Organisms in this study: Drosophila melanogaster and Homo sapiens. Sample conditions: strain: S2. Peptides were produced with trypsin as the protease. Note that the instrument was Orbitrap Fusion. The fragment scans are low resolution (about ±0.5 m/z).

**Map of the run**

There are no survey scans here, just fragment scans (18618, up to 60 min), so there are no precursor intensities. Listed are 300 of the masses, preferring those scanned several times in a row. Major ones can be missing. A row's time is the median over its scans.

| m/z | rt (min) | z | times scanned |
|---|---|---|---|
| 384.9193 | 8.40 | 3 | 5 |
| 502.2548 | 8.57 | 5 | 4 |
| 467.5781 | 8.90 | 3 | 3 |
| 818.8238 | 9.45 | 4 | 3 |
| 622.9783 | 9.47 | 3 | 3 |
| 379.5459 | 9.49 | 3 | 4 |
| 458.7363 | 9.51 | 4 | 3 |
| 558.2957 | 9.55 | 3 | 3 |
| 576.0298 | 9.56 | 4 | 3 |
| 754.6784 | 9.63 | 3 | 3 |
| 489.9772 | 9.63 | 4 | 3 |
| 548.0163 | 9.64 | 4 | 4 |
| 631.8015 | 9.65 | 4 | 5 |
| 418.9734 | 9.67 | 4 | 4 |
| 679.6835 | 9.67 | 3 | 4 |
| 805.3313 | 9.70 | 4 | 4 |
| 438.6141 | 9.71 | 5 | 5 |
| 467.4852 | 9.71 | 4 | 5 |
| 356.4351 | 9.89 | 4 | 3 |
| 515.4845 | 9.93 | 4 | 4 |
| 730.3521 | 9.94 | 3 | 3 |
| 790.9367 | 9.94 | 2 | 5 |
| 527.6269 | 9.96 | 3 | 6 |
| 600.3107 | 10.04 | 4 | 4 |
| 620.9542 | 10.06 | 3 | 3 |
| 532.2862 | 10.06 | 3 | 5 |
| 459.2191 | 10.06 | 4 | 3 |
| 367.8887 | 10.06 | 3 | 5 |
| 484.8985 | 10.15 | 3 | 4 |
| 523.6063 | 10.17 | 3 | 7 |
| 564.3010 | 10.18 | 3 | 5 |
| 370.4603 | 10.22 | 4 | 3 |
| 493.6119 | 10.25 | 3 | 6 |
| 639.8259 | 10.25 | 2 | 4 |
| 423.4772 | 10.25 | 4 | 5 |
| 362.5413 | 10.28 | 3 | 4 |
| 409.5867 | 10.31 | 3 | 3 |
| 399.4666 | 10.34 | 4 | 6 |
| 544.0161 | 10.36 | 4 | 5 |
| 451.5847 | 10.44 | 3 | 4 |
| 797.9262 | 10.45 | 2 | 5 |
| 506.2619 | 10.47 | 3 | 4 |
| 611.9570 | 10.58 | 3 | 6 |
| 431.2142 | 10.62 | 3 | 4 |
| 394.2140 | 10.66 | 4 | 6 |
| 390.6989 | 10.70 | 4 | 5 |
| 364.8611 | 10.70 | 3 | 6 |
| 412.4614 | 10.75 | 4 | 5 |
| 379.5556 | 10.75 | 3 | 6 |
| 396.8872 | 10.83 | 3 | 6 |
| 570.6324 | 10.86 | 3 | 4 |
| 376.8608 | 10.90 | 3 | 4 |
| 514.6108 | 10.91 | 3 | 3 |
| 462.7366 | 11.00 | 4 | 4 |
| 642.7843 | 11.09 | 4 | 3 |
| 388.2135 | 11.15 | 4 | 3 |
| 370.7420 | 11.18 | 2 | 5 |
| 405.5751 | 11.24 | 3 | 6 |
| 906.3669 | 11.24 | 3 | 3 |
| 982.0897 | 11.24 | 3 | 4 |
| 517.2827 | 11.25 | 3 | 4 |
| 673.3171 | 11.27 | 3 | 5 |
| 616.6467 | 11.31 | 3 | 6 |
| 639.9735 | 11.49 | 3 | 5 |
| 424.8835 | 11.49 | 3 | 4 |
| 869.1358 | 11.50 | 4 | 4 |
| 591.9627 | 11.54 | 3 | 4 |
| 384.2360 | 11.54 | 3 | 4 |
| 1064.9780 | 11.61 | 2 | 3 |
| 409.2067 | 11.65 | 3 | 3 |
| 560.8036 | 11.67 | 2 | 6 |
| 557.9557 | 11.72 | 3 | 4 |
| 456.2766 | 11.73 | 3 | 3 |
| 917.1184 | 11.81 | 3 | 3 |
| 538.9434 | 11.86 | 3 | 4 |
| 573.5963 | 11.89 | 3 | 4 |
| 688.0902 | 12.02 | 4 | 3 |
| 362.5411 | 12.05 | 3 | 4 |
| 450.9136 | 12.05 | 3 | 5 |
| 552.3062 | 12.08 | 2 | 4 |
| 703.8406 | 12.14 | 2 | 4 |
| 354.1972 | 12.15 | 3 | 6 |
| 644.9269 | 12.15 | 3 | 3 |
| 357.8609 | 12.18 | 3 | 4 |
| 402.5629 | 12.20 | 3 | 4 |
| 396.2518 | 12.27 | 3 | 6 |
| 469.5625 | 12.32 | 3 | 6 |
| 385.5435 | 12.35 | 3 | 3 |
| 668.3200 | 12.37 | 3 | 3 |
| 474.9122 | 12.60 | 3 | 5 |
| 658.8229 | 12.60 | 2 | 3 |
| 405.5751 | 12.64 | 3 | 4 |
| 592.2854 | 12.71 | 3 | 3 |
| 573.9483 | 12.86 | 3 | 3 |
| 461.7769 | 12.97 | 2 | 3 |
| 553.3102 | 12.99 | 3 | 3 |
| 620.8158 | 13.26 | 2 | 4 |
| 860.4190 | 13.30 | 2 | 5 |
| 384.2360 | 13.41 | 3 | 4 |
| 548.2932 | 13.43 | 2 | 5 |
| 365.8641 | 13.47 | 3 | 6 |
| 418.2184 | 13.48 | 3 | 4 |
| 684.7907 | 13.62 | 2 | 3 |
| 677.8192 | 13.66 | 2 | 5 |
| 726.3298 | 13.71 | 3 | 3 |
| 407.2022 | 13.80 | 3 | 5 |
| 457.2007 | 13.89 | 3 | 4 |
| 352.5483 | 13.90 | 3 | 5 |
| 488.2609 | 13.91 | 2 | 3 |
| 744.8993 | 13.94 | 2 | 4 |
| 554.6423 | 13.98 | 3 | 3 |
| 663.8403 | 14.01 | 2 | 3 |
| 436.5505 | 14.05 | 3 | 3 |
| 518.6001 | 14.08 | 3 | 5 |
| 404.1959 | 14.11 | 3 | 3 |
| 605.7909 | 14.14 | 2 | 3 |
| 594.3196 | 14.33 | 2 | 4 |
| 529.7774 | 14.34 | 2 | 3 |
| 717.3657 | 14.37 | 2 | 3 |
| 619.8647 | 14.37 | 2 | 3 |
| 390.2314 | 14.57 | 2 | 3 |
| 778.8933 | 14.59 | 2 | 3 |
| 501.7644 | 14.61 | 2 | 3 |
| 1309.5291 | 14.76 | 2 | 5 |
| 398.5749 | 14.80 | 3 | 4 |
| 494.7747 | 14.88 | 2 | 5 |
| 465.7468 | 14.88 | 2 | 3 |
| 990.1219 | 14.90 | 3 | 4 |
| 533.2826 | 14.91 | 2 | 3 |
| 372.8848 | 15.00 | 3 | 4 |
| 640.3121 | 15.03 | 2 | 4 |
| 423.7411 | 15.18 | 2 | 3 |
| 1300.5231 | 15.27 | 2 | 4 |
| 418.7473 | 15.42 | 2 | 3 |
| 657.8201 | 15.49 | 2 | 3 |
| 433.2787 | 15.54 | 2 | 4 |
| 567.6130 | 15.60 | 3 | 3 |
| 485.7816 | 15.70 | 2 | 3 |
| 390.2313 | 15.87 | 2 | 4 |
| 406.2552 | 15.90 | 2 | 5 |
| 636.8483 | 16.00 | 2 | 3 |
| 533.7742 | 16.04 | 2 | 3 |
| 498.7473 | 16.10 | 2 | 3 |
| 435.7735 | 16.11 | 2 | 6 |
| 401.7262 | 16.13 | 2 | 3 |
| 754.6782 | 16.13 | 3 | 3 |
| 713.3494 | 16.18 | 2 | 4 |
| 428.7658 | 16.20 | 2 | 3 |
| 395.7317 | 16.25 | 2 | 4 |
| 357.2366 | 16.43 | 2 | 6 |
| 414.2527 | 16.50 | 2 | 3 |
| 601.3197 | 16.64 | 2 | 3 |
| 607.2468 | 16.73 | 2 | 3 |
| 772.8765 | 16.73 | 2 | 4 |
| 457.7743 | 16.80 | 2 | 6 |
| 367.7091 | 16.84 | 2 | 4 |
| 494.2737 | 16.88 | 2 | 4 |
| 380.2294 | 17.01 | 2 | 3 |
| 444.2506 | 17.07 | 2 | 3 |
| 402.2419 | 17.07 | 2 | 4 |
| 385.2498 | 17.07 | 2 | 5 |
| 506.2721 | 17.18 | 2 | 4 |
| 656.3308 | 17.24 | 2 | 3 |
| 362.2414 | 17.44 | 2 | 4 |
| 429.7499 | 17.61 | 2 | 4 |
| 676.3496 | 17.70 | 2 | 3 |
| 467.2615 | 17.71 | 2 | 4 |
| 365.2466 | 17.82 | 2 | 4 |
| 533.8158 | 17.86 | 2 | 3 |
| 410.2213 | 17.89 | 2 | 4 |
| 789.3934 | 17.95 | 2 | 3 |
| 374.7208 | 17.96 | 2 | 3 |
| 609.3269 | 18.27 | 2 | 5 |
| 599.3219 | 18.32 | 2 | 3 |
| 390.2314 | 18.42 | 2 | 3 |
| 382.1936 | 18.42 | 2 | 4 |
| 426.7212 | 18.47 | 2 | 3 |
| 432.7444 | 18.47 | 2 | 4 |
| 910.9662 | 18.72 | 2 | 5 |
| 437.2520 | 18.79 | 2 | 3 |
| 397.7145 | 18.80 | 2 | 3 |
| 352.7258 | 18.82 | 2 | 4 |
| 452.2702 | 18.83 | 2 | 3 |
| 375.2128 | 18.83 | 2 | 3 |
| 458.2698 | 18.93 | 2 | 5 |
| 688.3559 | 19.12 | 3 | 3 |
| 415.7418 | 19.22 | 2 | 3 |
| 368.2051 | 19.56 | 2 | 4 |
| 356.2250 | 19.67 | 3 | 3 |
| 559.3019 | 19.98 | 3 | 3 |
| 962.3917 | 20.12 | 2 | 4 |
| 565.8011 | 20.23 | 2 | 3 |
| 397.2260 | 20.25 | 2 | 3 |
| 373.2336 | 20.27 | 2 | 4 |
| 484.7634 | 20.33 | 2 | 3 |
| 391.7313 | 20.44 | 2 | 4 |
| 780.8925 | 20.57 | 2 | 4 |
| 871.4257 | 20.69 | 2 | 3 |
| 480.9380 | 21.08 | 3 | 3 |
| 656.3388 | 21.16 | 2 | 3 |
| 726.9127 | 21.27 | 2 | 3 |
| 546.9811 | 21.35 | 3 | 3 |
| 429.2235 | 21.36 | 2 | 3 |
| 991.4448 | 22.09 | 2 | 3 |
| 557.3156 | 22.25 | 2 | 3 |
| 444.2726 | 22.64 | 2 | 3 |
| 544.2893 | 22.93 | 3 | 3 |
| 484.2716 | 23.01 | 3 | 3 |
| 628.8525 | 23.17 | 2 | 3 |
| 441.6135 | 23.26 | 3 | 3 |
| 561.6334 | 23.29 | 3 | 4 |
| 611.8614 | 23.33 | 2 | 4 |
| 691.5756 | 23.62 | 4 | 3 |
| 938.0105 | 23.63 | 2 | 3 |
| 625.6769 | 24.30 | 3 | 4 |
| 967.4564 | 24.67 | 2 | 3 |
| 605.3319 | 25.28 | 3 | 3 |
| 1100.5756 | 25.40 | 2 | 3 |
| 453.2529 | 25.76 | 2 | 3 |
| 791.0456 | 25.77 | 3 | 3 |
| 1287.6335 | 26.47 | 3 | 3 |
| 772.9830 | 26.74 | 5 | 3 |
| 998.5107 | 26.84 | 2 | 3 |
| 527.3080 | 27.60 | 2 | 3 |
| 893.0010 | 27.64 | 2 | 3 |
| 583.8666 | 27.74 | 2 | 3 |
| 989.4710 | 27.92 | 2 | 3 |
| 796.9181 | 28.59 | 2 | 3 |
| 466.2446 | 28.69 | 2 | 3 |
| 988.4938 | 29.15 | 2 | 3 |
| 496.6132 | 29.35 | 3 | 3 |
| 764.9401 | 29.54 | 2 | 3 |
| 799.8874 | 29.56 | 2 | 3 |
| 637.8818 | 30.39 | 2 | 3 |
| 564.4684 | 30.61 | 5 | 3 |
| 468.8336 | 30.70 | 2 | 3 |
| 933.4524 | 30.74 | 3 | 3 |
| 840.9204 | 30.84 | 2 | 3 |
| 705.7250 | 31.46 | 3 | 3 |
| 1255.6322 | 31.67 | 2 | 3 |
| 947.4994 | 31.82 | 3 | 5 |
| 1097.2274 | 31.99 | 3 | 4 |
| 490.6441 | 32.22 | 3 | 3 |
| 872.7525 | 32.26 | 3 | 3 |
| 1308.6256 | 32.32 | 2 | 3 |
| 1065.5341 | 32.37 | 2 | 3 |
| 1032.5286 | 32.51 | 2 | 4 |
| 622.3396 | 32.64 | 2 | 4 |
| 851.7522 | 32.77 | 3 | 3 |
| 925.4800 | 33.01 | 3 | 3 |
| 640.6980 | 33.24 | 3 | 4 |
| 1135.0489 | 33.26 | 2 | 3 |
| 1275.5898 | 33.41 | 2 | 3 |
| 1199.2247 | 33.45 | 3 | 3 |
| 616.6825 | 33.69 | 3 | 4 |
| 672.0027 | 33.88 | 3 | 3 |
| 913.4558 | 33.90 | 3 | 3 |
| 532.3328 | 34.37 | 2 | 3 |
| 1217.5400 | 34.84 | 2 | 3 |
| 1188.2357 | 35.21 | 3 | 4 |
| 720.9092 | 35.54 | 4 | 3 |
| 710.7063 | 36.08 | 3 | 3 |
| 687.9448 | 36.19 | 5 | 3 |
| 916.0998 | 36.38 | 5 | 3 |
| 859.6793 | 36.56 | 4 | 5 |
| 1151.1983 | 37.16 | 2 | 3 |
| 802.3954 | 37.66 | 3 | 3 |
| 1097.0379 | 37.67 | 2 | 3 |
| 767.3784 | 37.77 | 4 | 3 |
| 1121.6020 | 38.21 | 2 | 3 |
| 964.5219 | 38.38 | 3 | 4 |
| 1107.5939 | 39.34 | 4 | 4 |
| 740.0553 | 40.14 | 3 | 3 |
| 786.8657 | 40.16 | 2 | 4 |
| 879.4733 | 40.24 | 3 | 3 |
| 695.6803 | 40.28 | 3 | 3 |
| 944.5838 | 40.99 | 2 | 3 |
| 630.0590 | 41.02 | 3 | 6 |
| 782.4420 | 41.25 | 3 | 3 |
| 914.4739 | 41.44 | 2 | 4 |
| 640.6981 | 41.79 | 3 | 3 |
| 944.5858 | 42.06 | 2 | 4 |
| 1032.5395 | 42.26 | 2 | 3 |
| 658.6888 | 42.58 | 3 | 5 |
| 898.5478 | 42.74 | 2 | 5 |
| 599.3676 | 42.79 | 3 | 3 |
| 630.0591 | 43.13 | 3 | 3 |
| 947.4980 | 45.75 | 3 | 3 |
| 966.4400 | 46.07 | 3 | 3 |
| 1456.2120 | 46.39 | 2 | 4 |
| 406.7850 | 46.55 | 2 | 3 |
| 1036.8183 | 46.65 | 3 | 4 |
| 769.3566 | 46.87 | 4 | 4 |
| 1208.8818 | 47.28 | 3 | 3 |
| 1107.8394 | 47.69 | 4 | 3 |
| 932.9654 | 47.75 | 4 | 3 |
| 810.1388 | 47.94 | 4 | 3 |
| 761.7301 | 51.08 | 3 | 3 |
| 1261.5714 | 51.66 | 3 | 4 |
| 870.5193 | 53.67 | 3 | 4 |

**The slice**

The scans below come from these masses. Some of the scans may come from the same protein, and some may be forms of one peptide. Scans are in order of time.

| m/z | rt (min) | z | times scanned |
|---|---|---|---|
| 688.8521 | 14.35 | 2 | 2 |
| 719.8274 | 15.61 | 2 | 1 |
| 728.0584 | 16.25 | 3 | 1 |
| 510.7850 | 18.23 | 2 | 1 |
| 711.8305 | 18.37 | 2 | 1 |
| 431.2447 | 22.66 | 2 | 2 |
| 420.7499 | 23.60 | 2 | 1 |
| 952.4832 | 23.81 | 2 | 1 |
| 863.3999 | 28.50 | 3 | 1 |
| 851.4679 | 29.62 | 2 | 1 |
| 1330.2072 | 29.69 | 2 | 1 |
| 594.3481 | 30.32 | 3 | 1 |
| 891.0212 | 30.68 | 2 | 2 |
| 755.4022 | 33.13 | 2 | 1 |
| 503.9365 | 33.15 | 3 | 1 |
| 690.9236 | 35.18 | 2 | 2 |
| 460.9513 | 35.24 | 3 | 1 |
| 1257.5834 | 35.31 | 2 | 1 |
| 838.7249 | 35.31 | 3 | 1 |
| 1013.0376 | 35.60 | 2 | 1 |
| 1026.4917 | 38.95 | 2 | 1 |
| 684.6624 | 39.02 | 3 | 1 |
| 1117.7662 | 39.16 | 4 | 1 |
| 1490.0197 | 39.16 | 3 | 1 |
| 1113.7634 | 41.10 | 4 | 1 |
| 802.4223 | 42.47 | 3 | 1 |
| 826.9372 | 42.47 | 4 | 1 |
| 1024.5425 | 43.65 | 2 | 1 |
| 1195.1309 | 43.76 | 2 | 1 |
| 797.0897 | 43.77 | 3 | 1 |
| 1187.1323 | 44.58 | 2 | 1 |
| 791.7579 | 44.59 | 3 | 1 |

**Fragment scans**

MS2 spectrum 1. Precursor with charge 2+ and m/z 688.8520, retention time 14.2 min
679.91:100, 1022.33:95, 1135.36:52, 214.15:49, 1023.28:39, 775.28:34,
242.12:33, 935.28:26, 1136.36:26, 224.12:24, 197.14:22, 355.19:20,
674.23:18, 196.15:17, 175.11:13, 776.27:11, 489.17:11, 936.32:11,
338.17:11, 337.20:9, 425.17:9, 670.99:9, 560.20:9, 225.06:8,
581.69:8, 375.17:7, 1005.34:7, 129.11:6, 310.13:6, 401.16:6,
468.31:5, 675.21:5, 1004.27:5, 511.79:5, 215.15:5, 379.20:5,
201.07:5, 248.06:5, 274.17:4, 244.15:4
Top hit: QLISC(cam)TNANTVR, firm
From: Integrator complex subunit 8 (IntS8, A1ZAK1)
Explained peaks: 175.11 -> y1 | 214.15 -> a2 | 224.12 -> b2-H2O | 242.12 -> b2 | 274.17 -> y2 | 337.20 -> b3-H2O | 338.17 -> b3-NH3 | 355.19 -> b3 | 375.17 -> y3 | 379.20 -> y7-H2O(2+) | 425.17 -> b4-NH3 | 468.31 -> y8(2+) | 489.17 -> y4 | 511.79 -> y9(2+) | 560.20 -> y5 | 674.23 -> y6 | 679.91 -> precursor-H2O(2+) | 775.28 -> y7 | 776.27 -> y7+i | 935.28 -> y8 | 936.32 -> y8+i | 1004.27 -> y9-H2O | 1005.34 -> y9-NH3 | 1022.33 -> y9 | 1023.28 -> y9+i | 1135.36 -> y10 | 1136.36 -> y10+i

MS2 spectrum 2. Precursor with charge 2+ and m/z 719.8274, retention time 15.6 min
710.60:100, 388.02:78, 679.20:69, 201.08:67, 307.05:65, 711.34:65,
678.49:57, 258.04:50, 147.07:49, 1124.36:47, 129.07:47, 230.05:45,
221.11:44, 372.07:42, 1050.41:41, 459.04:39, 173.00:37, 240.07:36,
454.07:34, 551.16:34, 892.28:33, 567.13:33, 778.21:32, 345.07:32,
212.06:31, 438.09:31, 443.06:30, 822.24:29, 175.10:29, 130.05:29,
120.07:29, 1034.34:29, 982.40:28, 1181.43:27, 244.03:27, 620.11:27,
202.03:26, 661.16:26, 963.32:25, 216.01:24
Top hit: QEM(ox)AANVQLMC(cam)K, firm
From: Integrator complex subunit 8 (IntS8, A1ZAK1)
Explained peaks: 129.07 -> y1-H2O | 147.07 -> y1 | 230.05 -> a2 | 240.07 -> b2-H2O | 258.04 -> b2 | 307.05 -> y2 | 388.02 -> b3-NH3 | 438.09 -> y3 | 459.04 -> b4-NH3 | 551.16 -> y4 | 661.16 -> b6 | 679.20 -> y5 | 710.60 -> precursor-H2O(2+) | 778.21 -> y6 | 892.28 -> y7 | 963.32 -> y8 | 1034.34 -> y9 | 1181.43 -> y10

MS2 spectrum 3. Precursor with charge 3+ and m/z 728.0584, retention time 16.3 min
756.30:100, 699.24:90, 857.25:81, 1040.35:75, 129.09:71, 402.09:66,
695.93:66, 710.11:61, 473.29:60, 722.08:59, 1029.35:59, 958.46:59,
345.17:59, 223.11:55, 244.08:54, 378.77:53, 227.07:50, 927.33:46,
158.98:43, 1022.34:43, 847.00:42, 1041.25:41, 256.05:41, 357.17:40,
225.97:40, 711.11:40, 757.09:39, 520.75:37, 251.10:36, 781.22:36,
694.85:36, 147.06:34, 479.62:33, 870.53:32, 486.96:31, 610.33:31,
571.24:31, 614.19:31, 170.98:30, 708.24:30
Top hit: ENLSPKEEILATTGPEKPTK, firm
From: LD21662p (anon-WO0172774.118, Q9VSW7)
Explained peaks: 129.09 -> y1-H2O | 147.06 -> y1 | 244.08 -> b2 | 345.17 -> y3 | 357.17 -> b3 | 473.29 -> y4 | 520.75 -> b9(2+) | 699.24 -> y6 | 722.08 -> precursor-H2O(3+) | 756.30 -> y7 | 857.25 -> y8 | 927.33 -> b8 | 958.46 -> y9 | 1029.35 -> y10 | 1040.35 -> b9 | 1041.25 -> b9+i

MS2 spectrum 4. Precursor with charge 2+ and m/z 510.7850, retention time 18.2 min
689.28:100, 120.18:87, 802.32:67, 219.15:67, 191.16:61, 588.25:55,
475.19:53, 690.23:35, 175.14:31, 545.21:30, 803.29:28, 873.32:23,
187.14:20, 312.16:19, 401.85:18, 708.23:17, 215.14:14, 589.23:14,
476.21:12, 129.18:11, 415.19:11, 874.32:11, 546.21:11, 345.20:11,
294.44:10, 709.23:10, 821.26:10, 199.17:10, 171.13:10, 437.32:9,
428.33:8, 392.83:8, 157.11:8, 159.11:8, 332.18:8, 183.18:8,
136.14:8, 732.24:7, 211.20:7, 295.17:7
Top hit: FALTIYHR, firm
From: Integrator complex subunit 8 (IntS8, A1ZAK1)
Explained peaks: 136.14 -> imm(Y) | 157.11 -> y1-H2O | 175.14 -> y1 | 191.16 -> a2 | 219.15 -> b2 | 295.17 -> y2-NH3 | 312.16 -> y2 | 332.18 -> b3 | 345.20 -> y5(2+) | 392.83 -> y6-H2O(2+) | 401.85 -> y6(2+) | 415.19 -> b4-H2O | 428.33 -> y7-H2O(2+) | 437.32 -> y7(2+) | 475.19 -> y3 | 476.21 -> y3+i | 588.25 -> y4 | 589.23 -> y4+i | 689.28 -> y5 | 690.23 -> y5+i | 802.32 -> y6 | 803.29 -> y6+i | 873.32 -> y7 | 874.32 -> y7+i

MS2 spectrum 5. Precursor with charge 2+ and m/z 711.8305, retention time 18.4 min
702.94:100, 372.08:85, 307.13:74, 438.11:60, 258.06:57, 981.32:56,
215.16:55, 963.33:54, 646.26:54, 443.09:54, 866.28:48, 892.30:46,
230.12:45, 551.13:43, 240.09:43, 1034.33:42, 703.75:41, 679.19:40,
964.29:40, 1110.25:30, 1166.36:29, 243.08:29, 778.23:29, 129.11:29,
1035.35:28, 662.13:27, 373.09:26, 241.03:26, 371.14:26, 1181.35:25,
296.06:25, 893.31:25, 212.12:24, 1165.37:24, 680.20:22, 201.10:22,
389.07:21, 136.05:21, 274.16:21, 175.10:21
Against scan 2, the neutral mass is about 15.99 Da lighter. Recurring here: scan 2's y2, y3, y4, y5, y6, y7, y8 and y9. Moved by the same mass: scan 2's y10 to 1165.37.
Top hit: QEMAANVQLMC(cam)K, firm
From: Integrator complex subunit 8 (IntS8, A1ZAK1)
Explained peaks: 230.12 -> a2 | 258.06 -> b2 | 307.13 -> y2 | 371.14 -> b3-H2O | 372.08 -> b3-NH3 | 373.09 -> b3-NH3+i | 389.07 -> b3 | 438.11 -> y3 | 443.09 -> b4-NH3 | 551.13 -> y4 | 662.13 -> y5-NH3 | 679.19 -> y5 | 680.20 -> y5+i | 702.94 -> precursor-H2O(2+) | 778.23 -> y6 | 892.30 -> y7 | 893.31 -> y7+i | 963.33 -> y8 | 964.29 -> y8+i | 1034.33 -> y9 | 1035.35 -> y9+i | 1165.37 -> y10

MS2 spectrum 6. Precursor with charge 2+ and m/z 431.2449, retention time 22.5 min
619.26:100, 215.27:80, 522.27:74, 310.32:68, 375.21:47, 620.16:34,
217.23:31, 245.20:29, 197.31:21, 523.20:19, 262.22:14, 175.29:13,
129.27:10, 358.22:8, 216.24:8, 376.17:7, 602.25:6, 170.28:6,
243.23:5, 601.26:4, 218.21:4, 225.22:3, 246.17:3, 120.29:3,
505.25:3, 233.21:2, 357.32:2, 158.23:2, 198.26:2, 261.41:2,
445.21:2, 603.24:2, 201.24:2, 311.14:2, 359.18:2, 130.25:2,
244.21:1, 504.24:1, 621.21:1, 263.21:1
Top hit: EIPFISR, firm
From: Integrator complex subunit 8 (IntS8, A1ZAK1)
Explained peaks: 120.29 -> imm(F) | 158.23 -> y1-NH3 | 175.29 -> y1 | 215.27 -> a2 | 225.22 -> b2-H2O | 243.23 -> b2 | 245.20 -> y2-NH3 | 262.22 -> y2 | 310.32 -> y5(2+) | 357.32 -> y3-H2O | 358.22 -> y3-NH3 | 359.18 -> y3-NH3+i | 375.21 -> y3 | 376.17 -> y3+i | 505.25 -> y4-NH3 | 522.27 -> y4 | 523.20 -> y4+i | 601.26 -> y5-H2O | 619.26 -> y5 | 620.16 -> y5+i

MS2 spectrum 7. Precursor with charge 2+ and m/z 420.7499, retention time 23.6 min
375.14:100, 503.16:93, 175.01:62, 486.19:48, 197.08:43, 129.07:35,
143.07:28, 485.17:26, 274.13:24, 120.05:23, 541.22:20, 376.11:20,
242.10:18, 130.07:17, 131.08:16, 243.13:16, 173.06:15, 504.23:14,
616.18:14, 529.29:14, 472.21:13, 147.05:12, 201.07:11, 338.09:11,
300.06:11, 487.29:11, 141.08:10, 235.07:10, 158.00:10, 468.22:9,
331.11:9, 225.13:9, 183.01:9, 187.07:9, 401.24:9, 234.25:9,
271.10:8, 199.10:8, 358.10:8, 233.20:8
Top hit: (pyro)-QLLQTVR, firm
From: Integrator complex subunit 8 (IntS8, A1ZAK1) (or a close relative)
Explained peaks: 158.00 -> y1-NH3 | 175.01 -> y1 | 197.08 -> a2 | 225.13 -> b2 | 274.13 -> y2 | 338.09 -> b3 | 358.10 -> y3-NH3 | 375.14 -> y3 | 376.11 -> y3+i | 485.17 -> y4-H2O | 486.19 -> y4-NH3 | 487.29 -> y4-NH3+i | 503.16 -> y4 | 504.23 -> y4+i | 616.18 -> y5

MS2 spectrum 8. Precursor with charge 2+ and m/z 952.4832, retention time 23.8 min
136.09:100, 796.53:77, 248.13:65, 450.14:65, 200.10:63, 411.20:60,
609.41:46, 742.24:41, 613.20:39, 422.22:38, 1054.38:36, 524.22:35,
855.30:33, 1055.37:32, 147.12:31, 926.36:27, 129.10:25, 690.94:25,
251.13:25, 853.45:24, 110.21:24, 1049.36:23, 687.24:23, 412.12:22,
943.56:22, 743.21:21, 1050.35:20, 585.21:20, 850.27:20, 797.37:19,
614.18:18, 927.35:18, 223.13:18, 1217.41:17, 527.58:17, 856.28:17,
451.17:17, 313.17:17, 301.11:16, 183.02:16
Top hit: AQLHYELAQYYLYTK, firm
From: Integrator complex subunit 8 (IntS8, A1ZAK1)
Explained peaks: 136.09 -> imm(Y) | 147.12 -> y1 | 183.02 -> b2-NH3 | 200.10 -> b2 | 248.13 -> y2 | 313.17 -> b3 | 411.20 -> y3 | 412.12 -> y3+i | 450.14 -> b4 | 451.17 -> b4+i | 524.22 -> y4 | 527.58 -> b9(2+) | 585.21 -> a5 | 609.41 -> b10(2+) | 613.20 -> b5 | 614.18 -> b5+i | 687.24 -> y5 | 690.94 -> b11(2+) | 742.24 -> b6 | 743.21 -> b6+i | 796.53 -> y12(2+) | 850.27 -> y6 | 855.30 -> b7 | 856.28 -> b7+i | 926.36 -> b8 | 927.35 -> b8+i | 943.56 -> precursor-H2O(2+) | 1049.36 -> y8 | 1054.38 -> b9 | 1217.41 -> b10

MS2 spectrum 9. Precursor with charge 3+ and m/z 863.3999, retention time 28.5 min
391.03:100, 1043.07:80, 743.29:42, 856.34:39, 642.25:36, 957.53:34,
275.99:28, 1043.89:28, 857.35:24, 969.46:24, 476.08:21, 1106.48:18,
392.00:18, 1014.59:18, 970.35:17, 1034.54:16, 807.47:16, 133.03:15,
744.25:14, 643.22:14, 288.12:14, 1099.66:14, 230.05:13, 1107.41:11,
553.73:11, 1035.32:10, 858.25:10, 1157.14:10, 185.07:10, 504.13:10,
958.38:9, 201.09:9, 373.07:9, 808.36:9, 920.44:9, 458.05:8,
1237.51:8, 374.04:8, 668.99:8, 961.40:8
Top hit: C(cam)DDIGNGQNYDVMHLITPQELR, firm
From: Integrator complex subunit 8 (IntS8, A1ZAK1)
Explained peaks: 133.03 -> a1 | 275.99 -> b2 | 288.12 -> y2 | 373.07 -> b3-H2O | 391.03 -> b3 | 392.00 -> b3+i | 476.08 -> a4 | 504.13 -> b4 | 553.73 -> y9(2+) | 642.25 -> y5 | 643.22 -> y5+i | 668.99 -> y11(2+) | 743.29 -> y6 | 744.25 -> y6+i | 856.34 -> y7 | 857.35 -> y7+i | 957.53 -> y16(2+) | 969.46 -> y8 | 970.35 -> y8+i | 1014.59 -> y17(2+) | 1043.07 -> y18(2+) | 1099.66 -> y19(2+) | 1106.48 -> y9 | 1107.41 -> y9+i | 1157.14 -> y20(2+) | 1237.51 -> y10

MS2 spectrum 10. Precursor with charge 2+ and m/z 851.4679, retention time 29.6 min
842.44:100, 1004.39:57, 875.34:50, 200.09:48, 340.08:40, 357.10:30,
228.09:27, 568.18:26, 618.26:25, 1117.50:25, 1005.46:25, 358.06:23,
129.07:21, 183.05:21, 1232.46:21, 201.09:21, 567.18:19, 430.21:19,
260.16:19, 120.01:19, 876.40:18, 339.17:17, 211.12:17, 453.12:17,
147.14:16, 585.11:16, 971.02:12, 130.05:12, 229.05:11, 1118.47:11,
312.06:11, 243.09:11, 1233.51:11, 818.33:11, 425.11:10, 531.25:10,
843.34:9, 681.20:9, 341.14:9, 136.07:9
Top hit: QVELDIEGSISTGILK, firm
From: Integrator complex subunit 8 (IntS8, A1ZAK1)
Explained peaks: 129.07 -> y1-H2O | 147.14 -> y1 | 200.09 -> a2 | 211.12 -> b2-NH3 | 228.09 -> b2 | 243.09 -> y2-NH3 | 260.16 -> y2 | 339.17 -> b3-H2O | 340.08 -> b3-NH3 | 357.10 -> b3 | 430.21 -> y4 | 453.12 -> b4-NH3 | 531.25 -> y5 | 567.18 -> b5-H2O | 568.18 -> b5-NH3 | 585.11 -> b5 | 618.26 -> y6 | 681.20 -> b6-NH3 | 818.33 -> y8 | 842.44 -> precursor-H2O(2+) | 875.34 -> y9 | 876.40 -> y9+i | 1004.39 -> y10 | 1005.46 -> y10+i | 1117.50 -> y11 | 1118.47 -> y11+i | 1232.46 -> y12 | 1233.51 -> y12+i

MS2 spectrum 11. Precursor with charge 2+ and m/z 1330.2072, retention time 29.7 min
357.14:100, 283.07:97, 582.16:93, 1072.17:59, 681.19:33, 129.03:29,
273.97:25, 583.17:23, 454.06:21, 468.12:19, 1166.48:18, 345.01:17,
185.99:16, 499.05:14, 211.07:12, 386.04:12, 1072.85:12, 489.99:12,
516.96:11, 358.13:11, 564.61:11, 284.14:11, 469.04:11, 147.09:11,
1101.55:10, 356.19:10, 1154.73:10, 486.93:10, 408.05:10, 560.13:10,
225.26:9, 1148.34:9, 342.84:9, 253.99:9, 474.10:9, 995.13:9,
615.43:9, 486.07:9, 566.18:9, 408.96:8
Top hit: LC(cam)ATAPGKPLWAINPSWDVPQPLK, good
From: Integrator complex subunit 8 (IntS8, A1ZAK1)
Explained peaks: 129.03 -> y1-H2O | 147.09 -> y1 | 273.97 -> b2 | 345.01 -> b3 | 357.14 -> y3 | 358.13 -> y3+i | 468.12 -> y4-NH3 | 499.05 -> b5-H2O | 516.96 -> b5 | 582.16 -> y5 | 583.17 -> y5+i | 681.19 -> y6 | 995.13 -> y17(2+) | 1072.17 -> y19(2+) | 1166.48 -> y10

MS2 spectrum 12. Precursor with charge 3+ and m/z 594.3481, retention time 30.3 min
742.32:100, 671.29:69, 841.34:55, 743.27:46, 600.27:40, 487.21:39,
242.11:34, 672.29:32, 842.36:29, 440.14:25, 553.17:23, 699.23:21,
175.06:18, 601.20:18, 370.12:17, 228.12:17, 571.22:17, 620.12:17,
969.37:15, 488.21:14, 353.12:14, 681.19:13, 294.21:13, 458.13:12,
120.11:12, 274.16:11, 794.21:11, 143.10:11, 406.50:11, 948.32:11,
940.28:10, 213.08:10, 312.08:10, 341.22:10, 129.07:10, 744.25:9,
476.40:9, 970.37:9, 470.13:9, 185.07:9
Top hit: ETVQLQLQVAALNVVR, firm
From: Integrator complex subunit 8 (IntS8, A1ZAK1)
Explained peaks: 175.06 -> y1 | 213.08 -> b2-H2O | 274.16 -> y2 | 312.08 -> b3-H2O | 440.14 -> b4-H2O | 458.13 -> b4 | 470.13 -> y4-NH3 | 487.21 -> y4 | 488.21 -> y4+i | 553.17 -> b5-H2O | 571.22 -> b5 | 600.27 -> y5 | 601.20 -> y5+i | 671.29 -> y6 | 672.29 -> y6+i | 681.19 -> b6-H2O | 699.23 -> b6 | 742.32 -> y7 | 743.27 -> y7+i | 841.34 -> y8 | 842.36 -> y8+i | 940.28 -> b8 | 969.37 -> y9 | 970.37 -> y9+i

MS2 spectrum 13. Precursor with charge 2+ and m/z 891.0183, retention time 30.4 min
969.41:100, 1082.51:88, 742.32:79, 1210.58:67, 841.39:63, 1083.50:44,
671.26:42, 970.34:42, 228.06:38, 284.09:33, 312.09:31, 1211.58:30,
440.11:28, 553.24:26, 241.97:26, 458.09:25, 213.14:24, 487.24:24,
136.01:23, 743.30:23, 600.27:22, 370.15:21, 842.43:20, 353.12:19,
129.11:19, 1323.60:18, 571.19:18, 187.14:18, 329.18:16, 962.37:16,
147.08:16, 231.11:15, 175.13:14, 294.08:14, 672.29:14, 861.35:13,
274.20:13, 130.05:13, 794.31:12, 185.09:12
Same neutral mass as scan 12, at another charge and at about the same time. Recurring here: scan 12's y1, y2, y4, y5, y6, y7, y8 and y9.
Top hit: ETVQLQLQVAALNVVR, firm
From: Integrator complex subunit 8 (IntS8, A1ZAK1)
Explained peaks: 175.13 -> y1 | 231.11 -> b2 | 274.20 -> y2 | 312.09 -> b3-H2O | 440.11 -> b4-H2O | 458.09 -> b4 | 487.24 -> y4 | 553.24 -> b5-H2O | 571.19 -> b5 | 600.27 -> y5 | 671.26 -> y6 | 672.29 -> y6+i | 742.32 -> y7 | 743.30 -> y7+i | 794.31 -> b7-H2O | 841.39 -> y8 | 842.43 -> y8+i | 969.41 -> y9 | 970.34 -> y9+i | 1082.51 -> y10 | 1083.50 -> y10+i | 1210.58 -> y11 | 1211.58 -> y11+i | 1323.60 -> y12

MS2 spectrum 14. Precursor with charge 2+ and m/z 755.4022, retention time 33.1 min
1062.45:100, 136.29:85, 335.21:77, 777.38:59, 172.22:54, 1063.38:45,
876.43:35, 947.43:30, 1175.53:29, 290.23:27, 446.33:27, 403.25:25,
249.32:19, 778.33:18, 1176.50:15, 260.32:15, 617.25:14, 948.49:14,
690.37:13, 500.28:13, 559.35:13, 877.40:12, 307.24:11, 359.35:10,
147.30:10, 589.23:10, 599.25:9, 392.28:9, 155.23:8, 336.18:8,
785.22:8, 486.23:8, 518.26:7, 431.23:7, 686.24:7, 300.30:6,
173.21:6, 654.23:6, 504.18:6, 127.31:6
Top hit: GNYIDAVSMLSVLK, firm
From: Integrator complex subunit 8 (IntS8, A1ZAK1)
Explained peaks: 136.29 -> imm(Y) | 147.30 -> y1 | 155.23 -> b2-NH3 | 172.22 -> b2 | 260.32 -> y2 | 307.24 -> a3 | 335.21 -> b3 | 359.35 -> y3 | 431.23 -> b4-NH3 | 446.33 -> y4 | 559.35 -> y5 | 617.25 -> b6-NH3 | 690.37 -> y6 | 777.38 -> y7 | 778.33 -> y7+i | 876.43 -> y8 | 877.40 -> y8+i | 947.43 -> y9 | 948.49 -> y9+i | 1062.45 -> y10 | 1063.38 -> y10+i | 1175.53 -> y11 | 1176.50 -> y11+i

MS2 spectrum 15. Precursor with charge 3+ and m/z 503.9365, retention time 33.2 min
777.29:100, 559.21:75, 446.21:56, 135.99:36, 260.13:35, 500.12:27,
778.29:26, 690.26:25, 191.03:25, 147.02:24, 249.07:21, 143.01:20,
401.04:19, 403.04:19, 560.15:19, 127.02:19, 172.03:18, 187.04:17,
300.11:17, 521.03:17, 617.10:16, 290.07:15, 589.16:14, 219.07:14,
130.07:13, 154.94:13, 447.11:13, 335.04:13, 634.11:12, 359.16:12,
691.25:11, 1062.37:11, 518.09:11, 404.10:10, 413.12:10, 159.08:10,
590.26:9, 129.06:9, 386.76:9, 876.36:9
Same neutral mass as scan 14, in a different charge state and at about the same time. Shared peaks include that scan's y2, y3, y4, y5, y6, y7, y8 and y10.
Top hit: GNYIDAVSMLSVLK, firm
From: Integrator complex subunit 8 (IntS8, A1ZAK1)
Explained peaks: 129.06 -> y1-H2O | 135.99 -> imm(Y) | 147.02 -> y1 | 154.94 -> b2-NH3 | 172.03 -> b2 | 260.13 -> y2 | 335.04 -> b3 | 359.16 -> y3 | 446.21 -> y4 | 447.11 -> y4+i | 559.21 -> y5 | 560.15 -> y5+i | 634.11 -> b6 | 690.26 -> y6 | 691.25 -> y6+i | 777.29 -> y7 | 778.29 -> y7+i | 876.36 -> y8 | 1062.37 -> y10

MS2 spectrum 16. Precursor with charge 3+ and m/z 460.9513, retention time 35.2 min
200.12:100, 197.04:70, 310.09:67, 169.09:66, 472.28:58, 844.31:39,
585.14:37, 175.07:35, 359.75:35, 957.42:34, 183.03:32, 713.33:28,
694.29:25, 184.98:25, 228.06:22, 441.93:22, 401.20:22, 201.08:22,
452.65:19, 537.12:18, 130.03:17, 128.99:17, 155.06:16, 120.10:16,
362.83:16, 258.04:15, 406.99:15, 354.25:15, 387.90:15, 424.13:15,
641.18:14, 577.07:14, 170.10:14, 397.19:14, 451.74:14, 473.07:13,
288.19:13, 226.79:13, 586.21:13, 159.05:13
Top hit: NLPVIMQLALLR, firm
From: Integrator complex subunit 8 (IntS8, A1ZAK1)
Explained peaks: 175.07 -> y1 | 200.12 -> a2 | 228.06 -> b2 | 288.19 -> y2 | 401.20 -> y3 | 424.13 -> b4 | 472.28 -> y4 | 537.12 -> b5 | 577.07 -> y10(2+) | 585.14 -> y5 | 586.21 -> y5+i | 713.33 -> y6 | 844.31 -> y7 | 957.42 -> y8

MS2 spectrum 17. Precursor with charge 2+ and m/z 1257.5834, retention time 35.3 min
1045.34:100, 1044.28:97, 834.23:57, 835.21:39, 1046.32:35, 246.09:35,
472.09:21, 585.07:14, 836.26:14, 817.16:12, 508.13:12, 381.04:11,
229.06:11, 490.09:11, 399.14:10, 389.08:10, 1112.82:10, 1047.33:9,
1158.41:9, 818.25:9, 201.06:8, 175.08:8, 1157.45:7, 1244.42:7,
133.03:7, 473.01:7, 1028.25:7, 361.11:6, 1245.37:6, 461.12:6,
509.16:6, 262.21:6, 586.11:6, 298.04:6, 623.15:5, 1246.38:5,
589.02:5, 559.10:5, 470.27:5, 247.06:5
Top hit: DLC(cam)TISYGC(cam)SLSIPLPNDFDAR, firm
From: Integrator complex subunit 8 (IntS8, A1ZAK1)
Explained peaks: 175.08 -> y1 | 201.06 -> a2 | 229.06 -> b2 | 246.09 -> y2 | 389.08 -> b3 | 472.09 -> b4-H2O | 473.01 -> b4-H2O+i | 490.09 -> b4 | 508.13 -> y4 | 585.07 -> b5-H2O | 623.15 -> y5 | 817.16 -> y7-NH3 | 834.23 -> y7 | 835.21 -> y7+i | 1044.28 -> y9 | 1244.42 -> y11 | 1245.37 -> y11+i

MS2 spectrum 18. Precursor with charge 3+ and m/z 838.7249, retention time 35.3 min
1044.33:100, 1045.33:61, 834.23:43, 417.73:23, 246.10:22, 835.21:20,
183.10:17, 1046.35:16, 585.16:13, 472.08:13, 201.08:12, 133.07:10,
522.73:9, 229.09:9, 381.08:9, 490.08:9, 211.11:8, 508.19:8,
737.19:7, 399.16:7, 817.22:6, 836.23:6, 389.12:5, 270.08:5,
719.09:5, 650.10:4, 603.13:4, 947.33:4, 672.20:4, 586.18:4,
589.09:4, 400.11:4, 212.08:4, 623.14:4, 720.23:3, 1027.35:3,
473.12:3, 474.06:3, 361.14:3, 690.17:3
Same neutral mass as scan 17, in a different charge state and at about the same time. The peaks in common include scan 17's b3, b4, y2, y4, y5, y7 and y9.
Top hit: DLC(cam)TISYGC(cam)SLSIPLPNDFDAR, firm
From: Integrator complex subunit 8 (IntS8, A1ZAK1)
Explained peaks: 201.08 -> a2 | 211.11 -> b2-H2O | 229.09 -> b2 or y2-NH3 | 246.10 -> y2 | 361.14 -> y3 | 389.12 -> b3 | 417.73 -> y7(2+) | 472.08 -> b4-H2O | 473.12 -> b4-H2O+i | 490.08 -> b4 | 508.19 -> y4 | 522.73 -> y9(2+) | 585.16 -> b5-H2O | 586.18 -> b5-H2O+i | 603.13 -> b5 | 623.14 -> y5 | 672.20 -> b6-H2O | 690.17 -> b6 | 737.19 -> y6 | 817.22 -> y7-NH3 | 834.23 -> y7 | 835.21 -> y7+i | 1027.35 -> y9-NH3 | 1044.33 -> y9 | 1045.33 -> y9+i

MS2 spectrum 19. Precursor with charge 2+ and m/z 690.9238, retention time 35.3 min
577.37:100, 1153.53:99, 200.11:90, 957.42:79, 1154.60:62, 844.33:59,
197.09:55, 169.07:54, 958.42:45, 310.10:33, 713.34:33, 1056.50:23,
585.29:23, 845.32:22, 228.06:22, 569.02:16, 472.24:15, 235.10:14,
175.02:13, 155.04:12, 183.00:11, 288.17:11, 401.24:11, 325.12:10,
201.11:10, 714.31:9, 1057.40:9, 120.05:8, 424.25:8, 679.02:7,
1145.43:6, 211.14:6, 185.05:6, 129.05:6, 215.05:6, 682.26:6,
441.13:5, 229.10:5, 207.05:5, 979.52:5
The same neutral mass as scan 16, in a different charge state and at about the same time. Shared peaks include that scan's y2, y3, y4, y5, y6, y7, y8 and y10(2+).
Top hit: NLPVIMQLALLR, firm
From: Integrator complex subunit 8 (IntS8, A1ZAK1)
Explained peaks: 175.02 -> y1 | 200.11 -> a2 | 211.14 -> b2-NH3 | 228.06 -> b2 | 288.17 -> y2 | 325.12 -> b3 | 401.24 -> y3 | 424.25 -> b4 | 472.24 -> y4 | 577.37 -> y10(2+) | 585.29 -> y5 | 713.34 -> y6 | 714.31 -> y6+i | 844.33 -> y7 | 845.32 -> y7+i | 957.42 -> y8 | 958.42 -> y8+i | 1056.50 -> y9 | 1057.40 -> y9+i | 1153.53 -> y10 | 1154.60 -> y10+i

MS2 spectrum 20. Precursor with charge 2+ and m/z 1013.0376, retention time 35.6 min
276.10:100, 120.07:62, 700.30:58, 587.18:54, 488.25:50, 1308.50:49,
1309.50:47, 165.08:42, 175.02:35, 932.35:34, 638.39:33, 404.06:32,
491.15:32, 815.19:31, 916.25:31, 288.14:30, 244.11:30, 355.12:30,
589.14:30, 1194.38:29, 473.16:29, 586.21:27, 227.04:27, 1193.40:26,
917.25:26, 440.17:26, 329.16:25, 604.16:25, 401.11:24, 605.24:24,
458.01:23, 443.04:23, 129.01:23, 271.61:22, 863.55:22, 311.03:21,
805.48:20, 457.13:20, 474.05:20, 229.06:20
Top hit: FQQSLLN(deam)NYTDIVSILR, tentative; else FQQSLLNN(deam)YTDIVSILR, tentative
The site of the modification is ambiguous.
From: Integrator complex subunit 8 (IntS8, A1ZAK1)
Explained peaks under the best match: 175.02 -> y1 | 276.10 -> b2 | 288.14 -> y2 | 401.11 -> y3 | 404.06 -> b3 | 473.16 -> b4-H2O | 488.25 -> y4 | 491.15 -> b4 | 586.21 -> b5-H2O | 587.18 -> y5 | 604.16 -> b5 | 700.30 -> y6 | 815.19 -> y7 or b7-NH3 | 916.25 -> y8 | 1193.40 -> y10 or b10-NH3 | 1308.50 -> y11 | 1309.50 -> y11+i

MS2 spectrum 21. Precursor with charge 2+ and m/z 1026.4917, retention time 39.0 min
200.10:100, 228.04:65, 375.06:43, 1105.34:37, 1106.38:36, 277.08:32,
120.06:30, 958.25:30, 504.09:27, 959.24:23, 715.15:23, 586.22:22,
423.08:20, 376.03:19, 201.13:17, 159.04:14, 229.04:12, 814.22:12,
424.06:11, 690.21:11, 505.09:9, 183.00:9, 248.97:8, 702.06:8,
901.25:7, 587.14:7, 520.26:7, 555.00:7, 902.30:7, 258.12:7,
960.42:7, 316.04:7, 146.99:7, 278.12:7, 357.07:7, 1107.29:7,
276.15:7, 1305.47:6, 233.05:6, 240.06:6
Top hit: NIFEWGSIFGSVEYFEK, firm
From: Integrator complex subunit 8 (IntS8, A1ZAK1)
Explained peaks: 120.06 -> imm(F) | 146.99 -> y1 | 159.04 -> imm(W) | 200.10 -> a2 | 228.04 -> b2 | 258.12 -> y2-H2O | 276.15 -> y2 | 357.07 -> b3-H2O | 375.06 -> b3 | 423.08 -> y3 | 504.09 -> b4 | 505.09 -> b4+i | 586.22 -> y4 | 587.14 -> y4+i | 690.21 -> b5 | 715.15 -> y5 | 814.22 -> y6 | 901.25 -> y7 | 958.25 -> y8 | 959.24 -> y8+i | 1105.34 -> y9 | 1305.47 -> y11

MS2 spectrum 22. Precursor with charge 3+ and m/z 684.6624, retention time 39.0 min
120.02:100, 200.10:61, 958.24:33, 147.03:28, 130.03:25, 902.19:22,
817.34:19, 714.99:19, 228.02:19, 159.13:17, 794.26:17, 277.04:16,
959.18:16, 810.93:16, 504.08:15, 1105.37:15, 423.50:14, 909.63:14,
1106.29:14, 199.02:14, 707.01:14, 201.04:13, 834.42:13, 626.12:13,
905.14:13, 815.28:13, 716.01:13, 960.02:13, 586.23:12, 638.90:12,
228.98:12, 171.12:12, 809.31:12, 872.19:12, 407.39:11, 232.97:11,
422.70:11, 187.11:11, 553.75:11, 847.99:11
The same neutral mass as scan 21, at another charge and at about the same time. Recurring here: scan 21's b2, b4, y1, y4, y5, y8 and y9.
Top hit: NIFEWGSIFGSVEYFEK, firm
From: Integrator complex subunit 8 (IntS8, A1ZAK1)
Explained peaks: 120.02 -> imm(F) | 130.03 -> y1-NH3 | 147.03 -> y1 | 159.13 -> imm(W) | 200.10 -> a2 | 228.02 -> b2 | 504.08 -> b4 | 553.75 -> y9(2+) | 586.23 -> y4 | 714.99 -> y5 | 815.28 -> b14(2+) | 834.42 -> b7 | 958.24 -> y8 | 959.18 -> y8+i | 1105.37 -> y9

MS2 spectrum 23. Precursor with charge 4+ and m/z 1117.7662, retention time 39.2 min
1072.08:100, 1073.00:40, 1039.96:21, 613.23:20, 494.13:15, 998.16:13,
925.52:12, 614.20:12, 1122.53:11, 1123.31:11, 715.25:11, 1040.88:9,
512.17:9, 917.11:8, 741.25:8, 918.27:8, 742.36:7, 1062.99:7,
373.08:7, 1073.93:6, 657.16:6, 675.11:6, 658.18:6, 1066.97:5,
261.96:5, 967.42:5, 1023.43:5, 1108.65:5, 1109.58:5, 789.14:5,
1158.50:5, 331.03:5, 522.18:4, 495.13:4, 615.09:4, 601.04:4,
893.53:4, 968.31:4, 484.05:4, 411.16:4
Top hit: GFGLFSSDELQDIDEQMLQATPPVPTNSLASLSDWM(ox)C(cam)HSK, tentative
From: Integrator complex subunit 8 (IntS8, A1ZAK1), if the peptide is right
Explained peaks: 522.18 -> b5 | 925.52 -> y16(2+) | 1023.43 -> y18(2+) | 1072.08 -> y19(2+) | 1122.53 -> y20(2+)

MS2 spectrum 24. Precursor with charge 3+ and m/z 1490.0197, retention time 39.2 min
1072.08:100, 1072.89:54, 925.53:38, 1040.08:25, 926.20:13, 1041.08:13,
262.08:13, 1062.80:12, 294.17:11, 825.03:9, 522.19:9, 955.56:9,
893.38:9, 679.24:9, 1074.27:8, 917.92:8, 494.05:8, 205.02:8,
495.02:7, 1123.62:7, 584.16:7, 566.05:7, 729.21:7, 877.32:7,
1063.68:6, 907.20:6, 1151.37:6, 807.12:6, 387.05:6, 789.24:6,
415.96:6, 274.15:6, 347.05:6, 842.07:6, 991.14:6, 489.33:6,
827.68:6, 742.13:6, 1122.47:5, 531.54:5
Top hit: GFGLFSSDELQDIDEQMLQATPPVPTNSLASLSDWM(ox)C(cam)HSK, tentative
From: Integrator complex subunit 8 (IntS8, A1ZAK1), if the peptide is right
Explained peaks: 205.02 -> b2 | 262.08 -> b3 | 522.19 -> b5 | 679.24 -> b7-NH3 | 925.53 -> y16(2+) | 1072.08 -> y19(2+) | 1122.47 -> y20(2+)

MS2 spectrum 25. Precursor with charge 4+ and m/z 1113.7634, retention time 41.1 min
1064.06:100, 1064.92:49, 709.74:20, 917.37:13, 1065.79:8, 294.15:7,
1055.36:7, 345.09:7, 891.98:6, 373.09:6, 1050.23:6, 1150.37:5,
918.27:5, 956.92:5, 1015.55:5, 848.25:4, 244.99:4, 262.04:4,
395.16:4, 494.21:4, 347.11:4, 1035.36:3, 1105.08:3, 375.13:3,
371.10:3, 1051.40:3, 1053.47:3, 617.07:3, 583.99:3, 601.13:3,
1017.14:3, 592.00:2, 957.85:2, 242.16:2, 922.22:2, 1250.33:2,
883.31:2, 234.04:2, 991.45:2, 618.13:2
Top hit: GFGLFSSDELQDIDEQMLQATPPVPTNSLASLSDWMC(cam)HSK, good
From: Integrator complex subunit 8 (IntS8, A1ZAK1)
Explained peaks: 262.04 -> b3 | 347.11 -> a4 | 371.10 -> y3 | 375.13 -> b4 | 494.21 -> a5 | 709.74 -> y19(3+) or y12-NH3(2+) | 848.25 -> y6 | 917.37 -> y16(2+) | 922.22 -> b9-H2O | 1035.36 -> b10-H2O | 1050.23 -> y8 | 1051.40 -> y8+i | 1053.47 -> b10 | 1064.06 -> y19(2+) | 1250.33 -> y10

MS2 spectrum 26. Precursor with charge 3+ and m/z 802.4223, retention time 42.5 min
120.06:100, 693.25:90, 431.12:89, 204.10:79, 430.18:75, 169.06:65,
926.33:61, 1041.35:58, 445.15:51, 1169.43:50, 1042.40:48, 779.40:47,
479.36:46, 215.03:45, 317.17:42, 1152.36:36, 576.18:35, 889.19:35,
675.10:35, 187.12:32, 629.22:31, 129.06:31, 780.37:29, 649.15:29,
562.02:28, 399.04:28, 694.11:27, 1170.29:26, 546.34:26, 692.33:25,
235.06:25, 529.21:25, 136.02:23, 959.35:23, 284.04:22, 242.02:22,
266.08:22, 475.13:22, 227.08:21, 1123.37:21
Top hit: TLIM(ox)AM(ox)PVSFLQDFSYVLLGK, firm
From: Integrator complex subunit 8 (IntS8, A1ZAK1)
Explained peaks: 120.06 -> imm(F) | 129.06 -> y1-H2O | 136.02 -> imm(Y) | 187.12 -> a2 | 204.10 -> y2 | 215.03 -> b2 | 317.17 -> y3 | 430.18 -> y4 | 475.13 -> b4 | 529.21 -> y5 | 546.34 -> b5 | 562.02 -> b10(2+) | 692.33 -> y6 | 693.25 -> b6 | 694.11 -> b6+i | 779.40 -> y7 | 780.37 -> y7+i | 889.19 -> b8 | 926.33 -> y8 | 1041.35 -> y9 | 1042.40 -> y9+i | 1123.37 -> b10 | 1152.36 -> y20(2+) | 1169.43 -> y10 | 1170.29 -> y10+i

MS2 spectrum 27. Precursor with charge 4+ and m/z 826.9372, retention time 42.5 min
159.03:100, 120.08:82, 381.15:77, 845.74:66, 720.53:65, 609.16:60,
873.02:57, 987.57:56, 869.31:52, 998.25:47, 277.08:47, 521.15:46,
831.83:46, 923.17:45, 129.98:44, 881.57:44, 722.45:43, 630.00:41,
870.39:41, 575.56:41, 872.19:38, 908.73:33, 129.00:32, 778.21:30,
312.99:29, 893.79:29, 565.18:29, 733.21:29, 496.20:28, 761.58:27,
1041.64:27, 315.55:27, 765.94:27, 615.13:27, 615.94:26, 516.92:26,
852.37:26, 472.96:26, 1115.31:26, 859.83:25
Top hit: (ac)-M(ox)DDPLKPKPVPLAAETVLWFEFLLDPHK, good
From: Integrator complex subunit 8 (IntS8, A1ZAK1)
Explained peaks: 120.08 -> imm(F) | 129.00 -> y1-H2O | 159.03 -> imm(W) | 277.08 -> a2 | 315.55 -> b5(2+) | 381.15 -> y3 | 496.20 -> y4 | 516.92 -> b4 | 609.16 -> y5 | 630.00 -> b5 | 722.45 -> y6 | 852.37 -> y7-NH3 | 869.31 -> y7 | 881.57 -> b16(2+) | 923.17 -> y15(2+) | 987.57 -> b18(2+) | 998.25 -> y8

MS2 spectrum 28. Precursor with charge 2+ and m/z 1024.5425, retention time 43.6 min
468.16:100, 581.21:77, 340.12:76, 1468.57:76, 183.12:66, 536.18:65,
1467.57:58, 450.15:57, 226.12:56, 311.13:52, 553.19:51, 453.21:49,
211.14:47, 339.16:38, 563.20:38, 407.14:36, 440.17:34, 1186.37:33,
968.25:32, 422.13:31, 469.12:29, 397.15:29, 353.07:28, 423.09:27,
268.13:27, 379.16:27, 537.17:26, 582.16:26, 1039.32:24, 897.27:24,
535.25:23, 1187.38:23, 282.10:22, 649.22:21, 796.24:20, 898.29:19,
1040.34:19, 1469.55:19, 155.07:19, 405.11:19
Top hit: AGPLELPLAFAATFIEMEK, firm
From: Integrator complex subunit 8 (IntS8, A1ZAK1)
Explained peaks: 226.12 -> b3 | 311.13 -> a4 | 339.16 -> b4 | 407.14 -> y3 | 440.17 -> a5 | 450.15 -> b5-H2O | 468.16 -> b5 | 469.12 -> b5+i | 536.18 -> y4 | 537.17 -> y4+i | 563.20 -> b6-H2O | 581.21 -> b6 | 582.16 -> b6+i | 649.22 -> y5 | 796.24 -> y6 | 897.27 -> y7 | 968.25 -> y8 | 1039.32 -> y9 | 1040.34 -> y9+i | 1186.37 -> y10 | 1187.38 -> y10+i | 1467.57 -> y13

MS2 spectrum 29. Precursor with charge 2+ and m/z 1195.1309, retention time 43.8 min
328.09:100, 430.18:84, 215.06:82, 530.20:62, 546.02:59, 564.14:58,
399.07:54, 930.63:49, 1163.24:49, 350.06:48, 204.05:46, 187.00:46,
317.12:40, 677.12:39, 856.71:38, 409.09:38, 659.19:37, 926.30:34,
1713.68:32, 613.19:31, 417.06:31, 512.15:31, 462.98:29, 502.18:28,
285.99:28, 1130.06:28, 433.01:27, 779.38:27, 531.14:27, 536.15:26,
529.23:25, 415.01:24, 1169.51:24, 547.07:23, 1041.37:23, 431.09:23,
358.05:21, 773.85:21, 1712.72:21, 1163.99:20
Against scan 26, this peptide measures about 16.00 Da lighter. The peaks in common include that scan's y2, y3, y4, y5, y7, y8, y9 and y10. Shifted by that mass: that scan's b5 to 530.20, b6 to 677.12.
Top hit: TLIMAM(ox)PVSFLQDFSYVLLGK, good; else TLIM(ox)AMPVSFLQDFSYVLLGK, speculative
The site of the modification is ambiguous.
From: Integrator complex subunit 8 (IntS8, A1ZAK1)
Explained peaks under the best match: 187.00 -> a2 | 204.05 -> y2 | 215.06 -> b2 | 317.12 -> y3 | 328.09 -> b3 | 430.18 -> y4 | 431.09 -> y4+i | 502.18 -> a5 | 512.15 -> b5-H2O | 529.23 -> y5 | 530.20 -> b5 | 531.14 -> b5+i | 659.19 -> b6-H2O | 677.12 -> b6 | 779.38 -> y7 | 856.71 -> y15(2+) | 926.30 -> y8 | 930.63 -> y16(2+) | 1041.37 -> y9 | 1169.51 -> y10 | 1712.72 -> y15

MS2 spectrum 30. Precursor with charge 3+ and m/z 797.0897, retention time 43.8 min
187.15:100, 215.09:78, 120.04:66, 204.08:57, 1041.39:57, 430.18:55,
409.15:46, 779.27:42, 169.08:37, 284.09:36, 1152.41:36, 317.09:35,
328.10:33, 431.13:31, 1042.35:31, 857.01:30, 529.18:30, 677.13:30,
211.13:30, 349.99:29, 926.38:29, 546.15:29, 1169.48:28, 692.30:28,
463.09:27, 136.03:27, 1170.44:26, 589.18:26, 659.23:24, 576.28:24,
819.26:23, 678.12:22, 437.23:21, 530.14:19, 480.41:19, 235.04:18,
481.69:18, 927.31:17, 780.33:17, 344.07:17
Same neutral mass as scan 29, at another charge and at about the same time. A modification may sit on another residue here, which would move the fragments between the two sites. The peaks in common include scan 29's y3, y4, y5, y7, y8, y9, y10 and y15(2+).
Top hit: TLIM(ox)AMPVSFLQDFSYVLLGK, tentative; else TLIMAM(ox)PVSFLQDFSYVLLGK, tentative
The site of the modification is ambiguous.
From: Integrator complex subunit 8 (IntS8, A1ZAK1)
Explained peaks under the best match: 120.04 -> imm(F) | 136.03 -> imm(Y) | 187.15 -> a2 | 204.08 -> y2 | 215.09 -> b2 | 317.09 -> y3 | 328.10 -> b3 | 430.18 -> y4 | 437.23 -> b8(2+) | 529.18 -> y5 | 546.15 -> b5 | 576.28 -> y10-H2O(2+) | 659.23 -> b6-H2O | 677.13 -> b6 | 692.30 -> y6 | 779.27 -> y7 | 780.33 -> y7+i | 857.01 -> y15(2+) | 926.38 -> y8 | 927.31 -> y8+i | 1041.39 -> y9 | 1042.35 -> y9+i | 1169.48 -> y10

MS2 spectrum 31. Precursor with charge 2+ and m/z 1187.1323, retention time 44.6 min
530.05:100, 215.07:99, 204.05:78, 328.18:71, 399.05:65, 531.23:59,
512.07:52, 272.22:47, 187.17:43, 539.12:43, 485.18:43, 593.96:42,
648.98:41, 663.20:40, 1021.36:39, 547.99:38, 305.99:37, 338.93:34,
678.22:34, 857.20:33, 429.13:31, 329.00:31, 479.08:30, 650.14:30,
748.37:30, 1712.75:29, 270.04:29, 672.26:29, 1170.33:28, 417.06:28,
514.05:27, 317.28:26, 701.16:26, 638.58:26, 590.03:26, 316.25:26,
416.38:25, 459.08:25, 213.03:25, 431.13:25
Relative to scan 29, this peptide measures about 16.00 Da lighter. Recurring here: that scan's b2, b3, y2, y3 and y15.
Top hit: TLIMAMPVSFLQDFSYVLLGK, good
From: Integrator complex subunit 8 (IntS8, A1ZAK1)
Explained peaks: 187.17 -> a2 | 204.05 -> y2 | 215.07 -> b2 | 317.28 -> y3 | 328.18 -> b3 | 431.13 -> a4 | 459.08 -> b4 | 857.20 -> y15(2+) or b8 | 1712.75 -> y15

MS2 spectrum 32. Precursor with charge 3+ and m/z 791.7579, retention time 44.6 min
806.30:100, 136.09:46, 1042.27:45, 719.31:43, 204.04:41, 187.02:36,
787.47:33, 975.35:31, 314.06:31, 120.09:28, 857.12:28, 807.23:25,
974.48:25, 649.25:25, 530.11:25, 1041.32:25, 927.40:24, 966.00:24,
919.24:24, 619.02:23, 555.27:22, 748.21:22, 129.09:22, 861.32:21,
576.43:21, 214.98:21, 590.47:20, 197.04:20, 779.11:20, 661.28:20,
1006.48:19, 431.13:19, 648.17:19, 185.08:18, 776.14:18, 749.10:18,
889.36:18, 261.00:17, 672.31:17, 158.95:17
Relative to scan 29, this peptide measures about 16.00 Da lighter. The peaks in common include that scan's b2, b5, y2, y7 and y9. Moved by the same mass: that scan's b6 to 661.28.
Top hit: TLIMAMPVSFLQDFSYVLLGK, good
From: Integrator complex subunit 8 (IntS8, A1ZAK1)
Explained peaks: 120.09 -> imm(F) | 136.09 -> imm(Y) | 158.95 -> y3(2+) | 187.02 -> a2 | 197.04 -> b2-H2O | 204.04 -> y2 | 214.98 -> b2 | 431.13 -> a4 | 530.11 -> b5 | 661.28 -> b6 | 779.11 -> y7 | 857.12 -> y15(2+) or b8 | 1041.32 -> y9

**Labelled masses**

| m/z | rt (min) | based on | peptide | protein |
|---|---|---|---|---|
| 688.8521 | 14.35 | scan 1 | QLISC(cam)TNANTVR | IntS8 |
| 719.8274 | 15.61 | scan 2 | QEM(ox)AANVQLMC(cam)K | IntS8 |
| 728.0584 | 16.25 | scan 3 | ENLSPKEEILATTGPEKPTK | LD21662p (Q9VSW7) |
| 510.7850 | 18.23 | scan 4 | FALTIYHR | IntS8 |
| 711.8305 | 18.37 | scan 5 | QEMAANVQLMC(cam)K | IntS8 |
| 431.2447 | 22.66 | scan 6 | EIPFISR | IntS8 |
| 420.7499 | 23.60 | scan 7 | (pyro)-QLLQTVR | IntS8 (or a close relative) |
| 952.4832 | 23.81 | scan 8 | AQLHYELAQYYLYTK | IntS8 |
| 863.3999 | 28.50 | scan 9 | C(cam)DDIGNGQNYDVMHLITPQELR | IntS8 |
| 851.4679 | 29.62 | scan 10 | QVELDIEGSISTGILK | IntS8 |
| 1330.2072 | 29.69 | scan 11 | LC(cam)ATAPGKPLWAINPSWDVPQPLK | IntS8 |
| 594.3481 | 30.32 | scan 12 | ETVQLQLQVAALNVVR | IntS8 |
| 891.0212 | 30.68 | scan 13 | ETVQLQLQVAALNVVR | IntS8 |
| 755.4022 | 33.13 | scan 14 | GNYIDAVSMLSVLK | IntS8 |
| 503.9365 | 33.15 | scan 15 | GNYIDAVSMLSVLK | IntS8 |
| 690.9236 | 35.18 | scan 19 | NLPVIMQLALLR | IntS8 |
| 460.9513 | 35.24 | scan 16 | NLPVIMQLALLR | IntS8 |
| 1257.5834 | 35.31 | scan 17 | DLC(cam)TISYGC(cam)SLSIPLPNDFDAR | IntS8 |
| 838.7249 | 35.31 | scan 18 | DLC(cam)TISYGC(cam)SLSIPLPNDFDAR | IntS8 |
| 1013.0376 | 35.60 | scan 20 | FQQSLLN(deam)NYTDIVSILR (site uncertain) | IntS8 |
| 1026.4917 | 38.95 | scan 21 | NIFEWGSIFGSVEYFEK | IntS8 |
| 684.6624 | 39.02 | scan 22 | NIFEWGSIFGSVEYFEK | IntS8 |
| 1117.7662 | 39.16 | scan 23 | GFGLFSSDELQDIDEQMLQATPPVPTNSLASLSDWM(ox)C(cam)HSK (uncertain) | IntS8, if the peptide is right |
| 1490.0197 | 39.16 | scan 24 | GFGLFSSDELQDIDEQMLQATPPVPTNSLASLSDWM(ox)C(cam)HSK (uncertain) | IntS8, if the peptide is right |
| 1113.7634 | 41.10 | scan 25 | GFGLFSSDELQDIDEQMLQATPPVPTNSLASLSDWMC(cam)HSK | IntS8 |
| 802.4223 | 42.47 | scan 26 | TLIM(ox)AM(ox)PVSFLQDFSYVLLGK | IntS8 |
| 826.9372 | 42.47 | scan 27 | (ac)-M(ox)DDPLKPKPVPLAAETVLWFEFLLDPHK | IntS8 |
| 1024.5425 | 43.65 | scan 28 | AGPLELPLAFAATFIEMEK | IntS8 |
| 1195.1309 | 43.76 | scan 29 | TLIMAM(ox)PVSFLQDFSYVLLGK (site uncertain) | IntS8 |
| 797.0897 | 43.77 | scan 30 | TLIM(ox)AMPVSFLQDFSYVLLGK (site uncertain) | IntS8 |
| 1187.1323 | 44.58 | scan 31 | TLIMAMPVSFLQDFSYVLLGK | IntS8 |
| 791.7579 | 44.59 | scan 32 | TLIMAMPVSFLQDFSYVLLGK | IntS8 |

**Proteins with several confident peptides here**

- Scans 1, 2, 4, 5, 6, 7, 8, 9, 10, 11, 12, 13, 14, 15, 16, 17, 18, 19, 20, 21, 22, 25, 26, 27, 28, 29, 30, 31 and 32: 19 peptides of Integrator complex subunit 8 (IntS8, A1ZAK1). These scans cover residues 1-28, 144-177, 189-196, 263-299, 354-370, 377-383, 385-433, 479-525, 537-548, 554-598, 606-619, 625-636 and 711-729 of its 1007 residues. 1 of the peptides could also come from a close relative. Scans 23 and 24 may belong here too.